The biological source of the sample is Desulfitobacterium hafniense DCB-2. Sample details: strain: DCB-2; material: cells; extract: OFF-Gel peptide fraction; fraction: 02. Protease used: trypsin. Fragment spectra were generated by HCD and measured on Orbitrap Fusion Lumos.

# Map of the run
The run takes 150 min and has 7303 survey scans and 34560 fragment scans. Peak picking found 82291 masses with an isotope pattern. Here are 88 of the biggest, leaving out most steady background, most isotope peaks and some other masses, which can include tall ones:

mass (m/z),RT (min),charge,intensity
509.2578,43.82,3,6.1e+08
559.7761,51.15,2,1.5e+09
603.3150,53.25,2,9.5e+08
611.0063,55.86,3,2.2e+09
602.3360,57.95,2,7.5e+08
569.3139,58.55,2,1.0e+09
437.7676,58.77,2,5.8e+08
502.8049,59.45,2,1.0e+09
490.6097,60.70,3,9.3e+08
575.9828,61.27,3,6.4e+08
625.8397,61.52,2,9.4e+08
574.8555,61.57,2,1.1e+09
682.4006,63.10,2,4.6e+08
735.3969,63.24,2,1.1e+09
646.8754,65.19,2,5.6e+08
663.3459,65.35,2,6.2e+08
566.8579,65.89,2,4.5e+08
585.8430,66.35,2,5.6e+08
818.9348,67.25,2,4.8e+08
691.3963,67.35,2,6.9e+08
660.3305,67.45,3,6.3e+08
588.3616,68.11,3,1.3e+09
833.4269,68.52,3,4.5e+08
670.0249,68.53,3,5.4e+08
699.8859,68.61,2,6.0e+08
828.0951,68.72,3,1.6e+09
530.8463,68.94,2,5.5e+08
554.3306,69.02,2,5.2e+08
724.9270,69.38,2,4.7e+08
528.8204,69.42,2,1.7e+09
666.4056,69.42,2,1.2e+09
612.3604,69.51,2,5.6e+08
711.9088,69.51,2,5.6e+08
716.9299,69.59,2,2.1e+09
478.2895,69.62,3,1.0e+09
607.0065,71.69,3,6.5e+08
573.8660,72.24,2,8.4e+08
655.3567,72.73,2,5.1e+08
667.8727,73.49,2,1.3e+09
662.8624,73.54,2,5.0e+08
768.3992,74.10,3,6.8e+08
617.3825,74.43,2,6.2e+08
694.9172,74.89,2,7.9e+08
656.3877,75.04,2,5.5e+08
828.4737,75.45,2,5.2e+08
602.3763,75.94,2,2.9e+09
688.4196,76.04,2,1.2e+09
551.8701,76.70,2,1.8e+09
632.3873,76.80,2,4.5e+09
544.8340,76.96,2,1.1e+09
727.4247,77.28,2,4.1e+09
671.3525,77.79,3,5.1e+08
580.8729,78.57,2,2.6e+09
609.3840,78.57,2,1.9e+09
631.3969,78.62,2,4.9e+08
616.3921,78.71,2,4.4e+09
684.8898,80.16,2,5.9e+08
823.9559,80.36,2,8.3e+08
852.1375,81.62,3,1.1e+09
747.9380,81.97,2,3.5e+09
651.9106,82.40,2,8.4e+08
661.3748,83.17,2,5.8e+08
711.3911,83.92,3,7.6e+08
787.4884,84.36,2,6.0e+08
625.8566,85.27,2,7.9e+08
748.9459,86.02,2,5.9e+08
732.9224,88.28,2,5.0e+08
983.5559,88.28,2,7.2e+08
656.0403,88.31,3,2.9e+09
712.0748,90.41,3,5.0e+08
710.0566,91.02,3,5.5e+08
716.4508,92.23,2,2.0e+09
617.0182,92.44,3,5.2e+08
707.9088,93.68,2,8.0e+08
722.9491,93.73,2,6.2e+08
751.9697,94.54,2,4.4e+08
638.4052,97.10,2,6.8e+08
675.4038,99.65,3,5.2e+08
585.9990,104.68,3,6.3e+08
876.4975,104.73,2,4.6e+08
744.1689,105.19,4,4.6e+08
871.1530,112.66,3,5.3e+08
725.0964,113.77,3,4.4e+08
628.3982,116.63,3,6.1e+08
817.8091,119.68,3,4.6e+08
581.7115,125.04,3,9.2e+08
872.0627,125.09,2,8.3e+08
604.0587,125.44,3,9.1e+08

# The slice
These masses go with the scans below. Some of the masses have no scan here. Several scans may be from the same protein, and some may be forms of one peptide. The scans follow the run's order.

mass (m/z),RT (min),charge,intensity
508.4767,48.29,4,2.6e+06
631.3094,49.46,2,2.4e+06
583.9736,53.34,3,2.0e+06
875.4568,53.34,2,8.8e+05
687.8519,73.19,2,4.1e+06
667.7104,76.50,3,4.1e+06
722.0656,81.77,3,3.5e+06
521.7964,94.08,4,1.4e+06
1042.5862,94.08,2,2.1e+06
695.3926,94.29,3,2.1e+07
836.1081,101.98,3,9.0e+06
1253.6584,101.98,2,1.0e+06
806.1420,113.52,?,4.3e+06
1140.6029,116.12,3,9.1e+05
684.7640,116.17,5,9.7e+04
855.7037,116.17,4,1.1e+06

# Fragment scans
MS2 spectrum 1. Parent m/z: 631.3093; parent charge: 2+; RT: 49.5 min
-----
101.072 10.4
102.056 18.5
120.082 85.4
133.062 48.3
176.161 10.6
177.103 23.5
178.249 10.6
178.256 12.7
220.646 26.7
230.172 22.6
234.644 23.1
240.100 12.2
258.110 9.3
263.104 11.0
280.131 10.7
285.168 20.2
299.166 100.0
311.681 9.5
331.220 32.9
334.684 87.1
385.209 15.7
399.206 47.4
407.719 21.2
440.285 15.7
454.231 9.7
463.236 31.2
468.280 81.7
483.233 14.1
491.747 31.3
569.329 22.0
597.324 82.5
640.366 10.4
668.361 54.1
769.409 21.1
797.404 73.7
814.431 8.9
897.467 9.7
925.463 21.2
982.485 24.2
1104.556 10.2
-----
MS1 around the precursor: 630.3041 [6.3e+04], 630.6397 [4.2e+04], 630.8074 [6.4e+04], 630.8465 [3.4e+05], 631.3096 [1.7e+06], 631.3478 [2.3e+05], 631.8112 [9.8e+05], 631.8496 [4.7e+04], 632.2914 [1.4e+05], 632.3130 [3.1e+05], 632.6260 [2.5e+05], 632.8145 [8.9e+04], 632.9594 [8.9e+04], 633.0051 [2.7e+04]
Labelled peaks: 101.07 [Q immonium] | 102.06 [E immonium] | 120.08 [F immonium] | 133.06 [y1+] | 230.17 [cleaved tag] | 240.10 [internal EQ-H2O] | 258.11 [internal EQ] | 263.10 [y2-NH3+] | 280.13 [y2+] | 331.22 [b1+] | 334.68 [b4++] | 399.21 [b5++] | 440.29 [a2+] | 454.23 [b6-H2O++] | 463.24 [b6++] | 468.28 [b2+] | 483.23 [b7-NH3++] | 491.75 [b7++] | 569.33 [a3+] | 597.32 [b3+] | 640.37 [a4+] | 668.36 [b4+] | 769.41 [a5+] | 797.40 [b5+] | 897.47 [a6+] | 925.46 [b6+] | 982.49 [b7+]
Putative IDs:
#1 [+229.1629]-THEAEQGFN, very strong
Protein: Reductive dehalogenase (Dhaf_0713, B8FVZ1)

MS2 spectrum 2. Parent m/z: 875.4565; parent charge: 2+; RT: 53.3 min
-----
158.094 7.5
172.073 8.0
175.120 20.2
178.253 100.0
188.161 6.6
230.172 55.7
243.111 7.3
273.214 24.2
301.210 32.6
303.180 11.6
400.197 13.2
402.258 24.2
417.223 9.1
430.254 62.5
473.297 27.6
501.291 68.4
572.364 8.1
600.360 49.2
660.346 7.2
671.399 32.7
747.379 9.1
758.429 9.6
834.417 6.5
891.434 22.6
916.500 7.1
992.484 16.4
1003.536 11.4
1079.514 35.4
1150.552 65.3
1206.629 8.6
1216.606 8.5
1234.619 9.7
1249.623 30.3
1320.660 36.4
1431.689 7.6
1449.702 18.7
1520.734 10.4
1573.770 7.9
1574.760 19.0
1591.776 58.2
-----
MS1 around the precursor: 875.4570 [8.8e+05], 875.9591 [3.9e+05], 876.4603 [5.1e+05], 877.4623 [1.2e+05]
Labelled peaks: 158.09 [y1-NH3+] | 172.07 [internal NG] | 175.12 [y1+] | 230.17 [cleaved tag] | 243.11 [internal NGA] | 273.21 [a1+] | 301.21 [b1+] | 303.18 [y3+] | 400.20 [y4-NH3+] | 402.26 [a2+] | 417.22 [y4+] | 430.25 [b2+] | 473.30 [a3+] | 501.29 [b3+] | 572.36 [a4+] | 600.36 [b4+] | 660.35 [y7+] | 671.40 [b5+] | 747.38 [y8+] | 758.43 [b6+] | 834.42 [y9+] | 891.43 [y10+] | 916.50 [b8+] | 992.48 [y11+] | 1003.54 [b9+] | 1079.51 [y12+] | 1150.55 [y13+] | 1206.63 [a12+] | 1216.61 [b12-H2O+] | 1234.62 [b12+] | 1249.62 [y14+] | 1320.66 [y15+] | 1431.69 [y16-H2O+] | 1449.70 [y16+]
Putative IDs:
#1 [+229.1629]-AEAVASTGSSGSVNGAR, very strong
Protein: Reductive dehalogenase (Dhaf_0713, B8FVZ1)

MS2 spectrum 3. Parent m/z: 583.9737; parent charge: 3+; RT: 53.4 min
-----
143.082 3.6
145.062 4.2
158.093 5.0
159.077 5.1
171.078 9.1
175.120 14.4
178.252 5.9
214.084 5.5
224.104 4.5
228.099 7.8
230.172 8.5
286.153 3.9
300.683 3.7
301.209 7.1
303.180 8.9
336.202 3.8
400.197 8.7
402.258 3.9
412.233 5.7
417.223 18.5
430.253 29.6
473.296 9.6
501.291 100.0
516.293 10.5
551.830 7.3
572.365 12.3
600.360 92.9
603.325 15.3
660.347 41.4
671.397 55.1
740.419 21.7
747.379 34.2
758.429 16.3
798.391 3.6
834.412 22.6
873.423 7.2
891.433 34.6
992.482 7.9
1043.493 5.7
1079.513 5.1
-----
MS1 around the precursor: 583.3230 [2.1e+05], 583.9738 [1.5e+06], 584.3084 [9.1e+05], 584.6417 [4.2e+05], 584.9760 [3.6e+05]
Same neutral mass as scan 2, at another charge and at about the same time. Recurring here: scan 2's y3+, y4+, y7+, y8+, y9+, y10+, y11+ and y12+.
Labelled peaks: 145.06 [internal GS] | 158.09 [y1-NH3+] | 159.08 [internal AS] | 175.12 [y1+] | 230.17 [cleaved tag] | 286.15 [y3-NH3+] | 301.21 [b1+] | 303.18 [y3+] | 400.20 [y4-NH3+] | 402.26 [a2+] | 417.22 [y4+] | 430.25 [b2+] | 473.30 [a3+] | 501.29 [b3+] | 516.29 [y5+] | 572.37 [a4+] | 600.36 [b4+] | 603.33 [y6+] | 660.35 [y7+] | 671.40 [b5+] | 740.42 [b6-H2O+] | 747.38 [y8+] | 758.43 [b6+] | 834.41 [y9+] | 873.42 [y10-H2O+] | 891.43 [y10+] | 992.48 [y11+] | 1079.51 [y12+]
Putative IDs:
#1 [+229.1629]-AEAVASTGSSGSVNGAR, very strong
Protein: Reductive dehalogenase (Dhaf_0713, B8FVZ1)

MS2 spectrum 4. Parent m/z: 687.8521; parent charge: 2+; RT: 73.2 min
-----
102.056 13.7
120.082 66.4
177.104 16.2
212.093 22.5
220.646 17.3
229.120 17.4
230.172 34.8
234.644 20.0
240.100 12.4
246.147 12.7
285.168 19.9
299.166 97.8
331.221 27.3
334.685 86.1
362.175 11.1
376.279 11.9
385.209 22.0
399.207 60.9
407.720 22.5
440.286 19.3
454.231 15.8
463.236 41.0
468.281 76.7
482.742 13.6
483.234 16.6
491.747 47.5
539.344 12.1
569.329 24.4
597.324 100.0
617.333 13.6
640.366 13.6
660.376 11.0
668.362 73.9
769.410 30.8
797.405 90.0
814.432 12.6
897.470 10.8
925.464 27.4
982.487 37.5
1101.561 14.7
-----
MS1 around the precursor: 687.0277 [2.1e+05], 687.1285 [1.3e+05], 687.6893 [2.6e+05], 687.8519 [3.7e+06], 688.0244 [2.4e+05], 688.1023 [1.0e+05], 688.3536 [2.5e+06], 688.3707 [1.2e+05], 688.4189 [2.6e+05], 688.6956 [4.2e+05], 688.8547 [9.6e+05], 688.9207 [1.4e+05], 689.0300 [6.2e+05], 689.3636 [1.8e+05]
Compared with scan 1, this peptide measures about 113.09 Da heavier. The peaks in common include that scan's b3+, b4+, b5+, b5++, b6+, b6++, b7+ and b7++. Moved by the same mass: that scan's y1+ to 246.15 (y2+ here).
Labelled peaks: 102.06 [E immonium] | 120.08 [F immonium] | 229.12 [y2-NH3+] | 230.17 [cleaved tag] | 246.15 [y2+] | 331.22 [b1+] | 399.21 [b5++] | 440.29 [a2+] | 454.23 [b6-H2O++] | 463.24 [b6++] | 468.28 [b2+] | 482.74 [b7-H2O++] | 483.23 [b7-NH3++] | 491.75 [b7++] | 569.33 [a3+] | 597.32 [b3+] | 640.37 [a4+] | 668.36 [b4+] | 769.41 [a5+] | 797.41 [b5+] | 897.47 [a6+] | 925.46 [b6+] | 982.49 [b7+]
Putative IDs:
#1 [+229.1629]-THEAEQGFNL, very strong
Protein: Reductive dehalogenase (Dhaf_0713, B8FVZ1)

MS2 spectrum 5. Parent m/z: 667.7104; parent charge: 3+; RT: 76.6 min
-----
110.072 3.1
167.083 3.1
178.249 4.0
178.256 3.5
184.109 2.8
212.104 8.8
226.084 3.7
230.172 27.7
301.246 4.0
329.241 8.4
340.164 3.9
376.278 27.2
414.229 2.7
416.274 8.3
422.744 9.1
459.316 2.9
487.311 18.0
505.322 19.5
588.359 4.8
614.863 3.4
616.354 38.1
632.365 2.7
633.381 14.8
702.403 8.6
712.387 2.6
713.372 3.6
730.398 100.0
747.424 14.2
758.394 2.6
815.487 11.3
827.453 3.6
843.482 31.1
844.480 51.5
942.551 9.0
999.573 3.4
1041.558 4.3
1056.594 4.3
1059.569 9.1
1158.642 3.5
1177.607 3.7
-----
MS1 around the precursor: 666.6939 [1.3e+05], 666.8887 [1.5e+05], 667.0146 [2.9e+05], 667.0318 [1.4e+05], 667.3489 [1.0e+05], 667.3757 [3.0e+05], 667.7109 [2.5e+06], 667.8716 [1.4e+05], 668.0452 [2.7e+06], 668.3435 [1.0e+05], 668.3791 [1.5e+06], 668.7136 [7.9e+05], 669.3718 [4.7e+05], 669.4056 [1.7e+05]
Labelled peaks: 184.11 [internal PN-CO] | 212.10 [internal PN] | 230.17 [cleaved tag] | 301.25 [a1+] | 329.24 [b1+] | 340.16 [internal PNQ] | 376.28 [y1+] | 414.23 [y5-NH3++] | 416.27 [b2+] | 422.74 [y5++] | 459.32 [a3+] | 487.31 [b3+] | 505.32 [y2+] | 588.36 [a4+] | 616.35 [b4+] | 633.38 [y3+] | 702.40 [a5+] | 712.39 [b5-H2O+] | 713.37 [b5-NH3+] | 730.40 [b5+] | 747.42 [y4+] | 815.49 [a6+] | 827.45 [y5-NH3+] | 843.48 [b6+] | 844.48 [y5+] | 942.55 [b7+] | 999.57 [b8+] | 1041.56 [y8-H2O+] | 1056.59 [b9+] | 1059.57 [y8+] | 1158.64 [y9+]
Putative IDs:
#1 [+229.1629]-VSAENIVGGTPNQEK[+229.1629], very strong
Protein: Reductive dehalogenase (Dhaf_0713, B8FVZ1)

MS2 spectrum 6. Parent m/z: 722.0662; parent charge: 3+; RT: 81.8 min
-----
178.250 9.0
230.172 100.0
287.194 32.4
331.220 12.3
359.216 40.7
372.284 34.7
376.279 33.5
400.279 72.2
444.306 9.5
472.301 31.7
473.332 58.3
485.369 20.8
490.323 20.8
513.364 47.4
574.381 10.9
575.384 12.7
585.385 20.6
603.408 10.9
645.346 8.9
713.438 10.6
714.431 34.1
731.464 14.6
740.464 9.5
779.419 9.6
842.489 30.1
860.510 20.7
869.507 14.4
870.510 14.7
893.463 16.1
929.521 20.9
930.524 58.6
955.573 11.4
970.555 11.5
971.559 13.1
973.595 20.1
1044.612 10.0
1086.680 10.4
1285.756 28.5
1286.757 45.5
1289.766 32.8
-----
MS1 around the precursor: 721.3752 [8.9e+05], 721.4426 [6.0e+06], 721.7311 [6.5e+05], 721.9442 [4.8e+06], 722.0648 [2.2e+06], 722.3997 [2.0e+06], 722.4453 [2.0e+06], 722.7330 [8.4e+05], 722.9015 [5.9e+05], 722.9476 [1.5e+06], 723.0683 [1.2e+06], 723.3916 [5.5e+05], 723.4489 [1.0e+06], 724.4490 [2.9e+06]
Against scan 5, this peptide measures about 163.07 Da heavier. Recurring here: scan 5's y1+. Shifted by that mass: scan 5's b4+ to 779.42 (b5+ here), b5+ to 893.46 (b6+ here).
Labelled peaks: 230.17 [cleaved tag] | 376.28 [y1+] | 779.42 [b5+] | 893.46 [b6+]
Putative IDs:
#1 [+229.1629]-YVSAENIVGGTPNQEK[+229.1629], weak
Protein: Reductive dehalogenase (Dhaf_0713, B8FVZ1), if the peptide is right

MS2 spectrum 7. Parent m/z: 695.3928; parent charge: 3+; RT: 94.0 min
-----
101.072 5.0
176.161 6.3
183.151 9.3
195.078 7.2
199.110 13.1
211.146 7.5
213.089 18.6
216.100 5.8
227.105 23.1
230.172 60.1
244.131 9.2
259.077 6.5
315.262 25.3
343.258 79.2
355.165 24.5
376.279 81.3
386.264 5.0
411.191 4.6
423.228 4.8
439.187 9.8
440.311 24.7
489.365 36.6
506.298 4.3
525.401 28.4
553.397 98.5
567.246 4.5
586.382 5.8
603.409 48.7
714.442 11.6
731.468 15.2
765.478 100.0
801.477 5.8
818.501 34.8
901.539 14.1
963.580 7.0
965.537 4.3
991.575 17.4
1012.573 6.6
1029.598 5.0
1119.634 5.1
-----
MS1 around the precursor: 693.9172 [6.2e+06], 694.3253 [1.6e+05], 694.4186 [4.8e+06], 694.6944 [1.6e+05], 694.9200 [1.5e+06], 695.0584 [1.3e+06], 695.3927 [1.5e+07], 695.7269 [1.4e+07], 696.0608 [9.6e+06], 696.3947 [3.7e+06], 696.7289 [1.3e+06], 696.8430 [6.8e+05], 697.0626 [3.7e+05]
Labelled peaks: 101.07 [Q immonium] | 183.15 [internal PI-CO] | 199.11 [internal PE-CO] | 211.15 [internal PI] | 213.09 [internal PD] | 216.10 [internal SQ] | 227.11 [internal PE] | 230.17 [cleaved tag] | 315.26 [a1+] | 343.26 [b1+] | 355.17 [internal PEQ] | 376.28 [y1+] | 423.23 [internal PIPD] | 439.19 [internal PDPE] | 440.31 [b2+] | 489.37 [y2+] | 525.40 [a3+] | 553.40 [b3+] | 567.25 [internal PDPEQ] | 586.38 [y3-NH3+] | 603.41 [y3+] | 714.44 [y4-NH3+] | 731.47 [y4+] | 765.48 [b5+] | 801.48 [y5-NH3+] | 818.50 [y5+] | 901.54 [y6-CH4SO+] | 963.58 [a7+] | 965.54 [y6+] | 991.58 [b7+] | 1029.60 [y7-CH4SO+] | 1119.63 [b8+]
Putative IDs:
#1 [+229.1629]-LPIPDPEQM[+15.9949]SQNIK[+229.1629], very strong
Protein: Reductive dehalogenase (Dhaf_0713, B8FVZ1)

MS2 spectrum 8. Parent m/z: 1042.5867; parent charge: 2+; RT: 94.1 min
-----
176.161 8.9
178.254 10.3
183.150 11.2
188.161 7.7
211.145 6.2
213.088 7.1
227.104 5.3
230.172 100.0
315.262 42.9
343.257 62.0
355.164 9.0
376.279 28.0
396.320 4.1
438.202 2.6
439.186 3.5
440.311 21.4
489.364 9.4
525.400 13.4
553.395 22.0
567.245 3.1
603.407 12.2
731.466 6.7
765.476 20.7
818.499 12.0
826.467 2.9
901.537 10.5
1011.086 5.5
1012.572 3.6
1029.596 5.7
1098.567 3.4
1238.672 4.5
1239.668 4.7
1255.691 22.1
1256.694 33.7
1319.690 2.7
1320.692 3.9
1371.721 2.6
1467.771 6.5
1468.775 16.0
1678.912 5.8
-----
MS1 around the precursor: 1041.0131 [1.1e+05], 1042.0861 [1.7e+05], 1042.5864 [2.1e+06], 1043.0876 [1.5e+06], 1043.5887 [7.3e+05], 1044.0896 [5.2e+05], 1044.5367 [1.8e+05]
Same neutral mass as scan 7, in a different charge state and at about the same time. Recurring here: that scan's b2+, b3+, b5+, y1+, y2+, y3+, y4+ and y5+.
Labelled peaks: 183.15 [internal PI-CO] | 211.15 [internal PI] | 213.09 [internal PD] | 227.10 [internal PE] | 230.17 [cleaved tag] | 315.26 [a1+] | 343.26 [b1+] | 355.16 [internal PEQ] | 376.28 [y1+] | 439.19 [internal PDPE] | 440.31 [b2+] | 489.36 [y2+] | 525.40 [a3+] | 553.40 [b3+] | 567.25 [internal PDPEQ] | 603.41 [y3+] | 731.47 [y4+] | 765.48 [b5+] | 818.50 [y5+] | 901.54 [y6-CH4SO+] | 1029.60 [y7-CH4SO+] | 1255.69 [y9-CH4SO+] | 1256.69 [y9-CH4SO+ isotope] | 1319.69 [y9+] | 1320.69 [y9+ isotope] | 1467.77 [y11-CH4SO+]
Putative IDs:
#1 [+229.1629]-LPIPDPEQM[+15.9949]SQNIK[+229.1629], very strong
Protein: Reductive dehalogenase (Dhaf_0713, B8FVZ1)

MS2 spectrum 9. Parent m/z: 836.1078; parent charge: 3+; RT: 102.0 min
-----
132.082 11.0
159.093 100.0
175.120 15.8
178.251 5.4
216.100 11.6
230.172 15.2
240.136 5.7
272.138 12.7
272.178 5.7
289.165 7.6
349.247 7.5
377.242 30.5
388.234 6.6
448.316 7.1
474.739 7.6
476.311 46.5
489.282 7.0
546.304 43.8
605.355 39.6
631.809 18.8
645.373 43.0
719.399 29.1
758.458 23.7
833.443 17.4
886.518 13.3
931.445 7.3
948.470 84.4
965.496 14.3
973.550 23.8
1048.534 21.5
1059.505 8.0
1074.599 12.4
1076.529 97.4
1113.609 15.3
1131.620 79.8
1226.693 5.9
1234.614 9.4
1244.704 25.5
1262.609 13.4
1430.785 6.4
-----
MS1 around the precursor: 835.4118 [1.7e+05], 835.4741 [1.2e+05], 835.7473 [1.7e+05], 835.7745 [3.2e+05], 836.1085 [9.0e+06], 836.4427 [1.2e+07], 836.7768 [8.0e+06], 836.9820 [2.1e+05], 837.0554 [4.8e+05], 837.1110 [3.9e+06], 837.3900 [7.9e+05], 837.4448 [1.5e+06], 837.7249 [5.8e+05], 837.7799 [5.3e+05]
Labelled peaks: 159.09 [W immonium] | 175.12 [y1+] | 216.10 [internal SQ] | 230.17 [cleaved tag] | 272.14 [y2-NH3+] | 289.17 [y2+] | 349.25 [a1+] | 377.24 [b1+] | 388.23 [y3+] | 448.32 [a2+] | 476.31 [b2+] | 489.28 [y4+] | 546.30 [y5+] | 605.36 [b3+] | 645.37 [y6+] | 719.40 [b4+] | 758.46 [y7+] | 833.44 [b5+] | 886.52 [y8+] | 931.45 [b6-NH3+] | 948.47 [b6+] | 973.55 [y9+] | 1048.53 [a7+] | 1059.51 [b7-NH3+] | 1074.60 [y10+] | 1076.53 [b7+] | 1113.61 [y11-H2O+] | 1131.62 [y11+] | 1226.69 [y12-H2O+] | 1234.61 [a8+] | 1244.70 [y12+] | 1262.61 [b8+] | 1430.79 [y13+]
Putative IDs:
#1 [+229.1629]-FVENNDQWLGTSQIVGTVNR, very strong
Protein: Reductive dehalogenase (Dhaf_0713, B8FVZ1)

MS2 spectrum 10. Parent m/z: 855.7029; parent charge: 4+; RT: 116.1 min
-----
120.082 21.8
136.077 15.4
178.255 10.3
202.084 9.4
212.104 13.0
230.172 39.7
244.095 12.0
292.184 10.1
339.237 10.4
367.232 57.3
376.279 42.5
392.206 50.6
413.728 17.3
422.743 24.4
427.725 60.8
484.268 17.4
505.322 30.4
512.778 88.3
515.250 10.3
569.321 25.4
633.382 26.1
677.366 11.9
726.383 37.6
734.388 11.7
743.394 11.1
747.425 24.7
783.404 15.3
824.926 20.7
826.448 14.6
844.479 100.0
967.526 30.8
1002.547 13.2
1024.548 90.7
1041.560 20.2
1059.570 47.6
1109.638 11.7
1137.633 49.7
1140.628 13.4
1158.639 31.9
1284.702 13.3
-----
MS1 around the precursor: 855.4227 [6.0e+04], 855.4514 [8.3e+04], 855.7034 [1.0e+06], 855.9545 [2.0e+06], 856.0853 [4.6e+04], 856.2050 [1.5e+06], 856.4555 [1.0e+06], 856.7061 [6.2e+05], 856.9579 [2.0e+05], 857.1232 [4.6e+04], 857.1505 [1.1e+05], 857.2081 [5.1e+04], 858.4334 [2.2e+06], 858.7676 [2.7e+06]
Compared with scan 5, the neutral mass is about 1418.67 Da heavier. Recurring here: scan 5's y1+, y2+, y3+, y4+, y5+, y5++, y8+ and y9+.
Labelled peaks: 120.08 [F immonium] | 136.08 [Y immonium] | 202.08 [internal SN] | 212.10 [internal PN] | 230.17 [cleaved tag] | 244.10 [internal EN] | 339.24 [a1+] | 367.23 [b1+] | 376.28 [y1+] | 392.21 [b5++] | 422.74 [y5++] | 427.73 [b6++] | 484.27 [b7++] | 505.32 [y2+] | 512.78 [b8++] | 569.32 [b9++] | 633.38 [y3+] | 677.37 [b11-H2O++] | 726.38 [b4+] | 734.39 [b12-H2O++] | 743.39 [b12++] | 747.43 [y4+] | 783.40 [b5+] | 824.93 [b13++] | 844.48 [y5+] | 967.53 [b7+] | 1002.55 [y7+] | 1024.55 [b8+] | 1041.56 [y8-H2O+] | 1059.57 [y8+] | 1109.64 [a9+] | 1137.63 [b9+] | 1140.63 [y9-H2O+] | 1158.64 [y9+] | 1284.70 [b10+]
Putative IDs:
#1 [+229.1629]-HPFDGALGIFSNYVSAENIVGGTPNQEK[+229.1629], very strong
Protein: Reductive dehalogenase (Dhaf_0713, B8FVZ1)

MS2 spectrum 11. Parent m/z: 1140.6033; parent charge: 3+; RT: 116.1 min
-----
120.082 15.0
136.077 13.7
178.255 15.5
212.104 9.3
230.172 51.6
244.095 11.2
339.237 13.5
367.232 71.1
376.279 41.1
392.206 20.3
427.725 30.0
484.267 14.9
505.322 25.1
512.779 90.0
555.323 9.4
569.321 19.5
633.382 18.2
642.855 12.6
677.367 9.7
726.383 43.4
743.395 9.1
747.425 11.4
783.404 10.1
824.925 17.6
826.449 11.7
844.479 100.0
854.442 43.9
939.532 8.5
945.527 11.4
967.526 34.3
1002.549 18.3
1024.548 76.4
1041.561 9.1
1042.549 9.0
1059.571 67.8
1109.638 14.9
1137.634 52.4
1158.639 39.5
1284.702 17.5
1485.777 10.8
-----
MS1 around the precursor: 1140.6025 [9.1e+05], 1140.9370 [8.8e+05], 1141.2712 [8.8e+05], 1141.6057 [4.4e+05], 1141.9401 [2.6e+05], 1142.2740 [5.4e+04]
The same neutral mass as scan 10, at another charge and at about the same time. Shared peaks include that scan's y1+, y2+, y3+, y4+, y5+, y7+, y8+ and y9+.
Labelled peaks: 120.08 [F immonium] | 136.08 [Y immonium] | 212.10 [internal PN] | 230.17 [cleaved tag] | 244.10 [internal EN] | 339.24 [a1+] | 367.23 [b1+] | 376.28 [y1+] | 392.21 [b5++] | 427.73 [b6++] | 484.27 [b7++] | 505.32 [y2+] | 512.78 [b8++] | 569.32 [b9++] | 633.38 [y3+] | 642.86 [b10++] | 677.37 [b11-H2O++] | 726.38 [b4+] | 743.40 [b12++] | 747.43 [y4+] | 783.40 [b5+] | 824.93 [b13++] | 826.45 [a6+] | 844.48 [y5+] | 854.44 [b6+] | 939.53 [a7+] | 945.53 [y6+] | 967.53 [b7+] | 1002.55 [y7+] | 1024.55 [b8+] | 1041.56 [y8-H2O+] | 1042.55 [y8-NH3+] | 1059.57 [y8+] | 1109.64 [a9+] | 1137.63 [b9+] | 1158.64 [y9+] | 1284.70 [b10+] | 1485.78 [b12+]
Putative IDs:
#1 [+229.1629]-HPFDGALGIFSNYVSAENIVGGTPNQEK[+229.1629], very strong
Protein: Reductive dehalogenase (Dhaf_0713, B8FVZ1)

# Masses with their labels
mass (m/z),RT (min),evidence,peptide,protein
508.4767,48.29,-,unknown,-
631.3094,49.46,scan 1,[+229.1629]-THEAEQGFN,Reductive dehalogenase (B8FVZ1)
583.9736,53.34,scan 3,[+229.1629]-AEAVASTGSSGSVNGAR,Reductive dehalogenase (B8FVZ1)
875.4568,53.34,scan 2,[+229.1629]-AEAVASTGSSGSVNGAR,Reductive dehalogenase (B8FVZ1)
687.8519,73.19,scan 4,[+229.1629]-THEAEQGFNL,Reductive dehalogenase (B8FVZ1)
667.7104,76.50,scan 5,[+229.1629]-VSAENIVGGTPNQEK[+229.1629],Reductive dehalogenase (B8FVZ1)
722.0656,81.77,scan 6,[+229.1629]-YVSAENIVGGTPNQEK[+229.1629] (uncertain),"Reductive dehalogenase (B8FVZ1), if the peptide is right"
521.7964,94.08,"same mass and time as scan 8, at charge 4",[+229.1629]-LPIPDPEQM[+15.9949]SQNIK[+229.1629],Reductive dehalogenase (B8FVZ1)
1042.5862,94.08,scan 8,[+229.1629]-LPIPDPEQM[+15.9949]SQNIK[+229.1629],Reductive dehalogenase (B8FVZ1)
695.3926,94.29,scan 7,[+229.1629]-LPIPDPEQM[+15.9949]SQNIK[+229.1629],Reductive dehalogenase (B8FVZ1)
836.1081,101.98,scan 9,[+229.1629]-FVENNDQWLGTSQIVGTVNR,Reductive dehalogenase (B8FVZ1)
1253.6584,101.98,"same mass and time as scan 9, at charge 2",[+229.1629]-FVENNDQWLGTSQIVGTVNR,Reductive dehalogenase (B8FVZ1)
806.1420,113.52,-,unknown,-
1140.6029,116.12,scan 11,[+229.1629]-HPFDGALGIFSNYVSAENIVGGTPNQEK[+229.1629],Reductive dehalogenase (B8FVZ1)
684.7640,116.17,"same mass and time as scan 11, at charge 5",[+229.1629]-HPFDGALGIFSNYVSAENIVGGTPNQEK[+229.1629],Reductive dehalogenase (B8FVZ1)
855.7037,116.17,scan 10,[+229.1629]-HPFDGALGIFSNYVSAENIVGGTPNQEK[+229.1629],Reductive dehalogenase (B8FVZ1)

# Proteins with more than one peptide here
- Scans 1, 2, 3, 4, 5, 7, 8, 9, 10 and 11: 7 peptides of Reductive dehalogenase (Dhaf_0713, B8FVZ1). These scans cover residues 48-64, 80-109 and 132-173 of its 458 residues. Scan 6 may belong here too.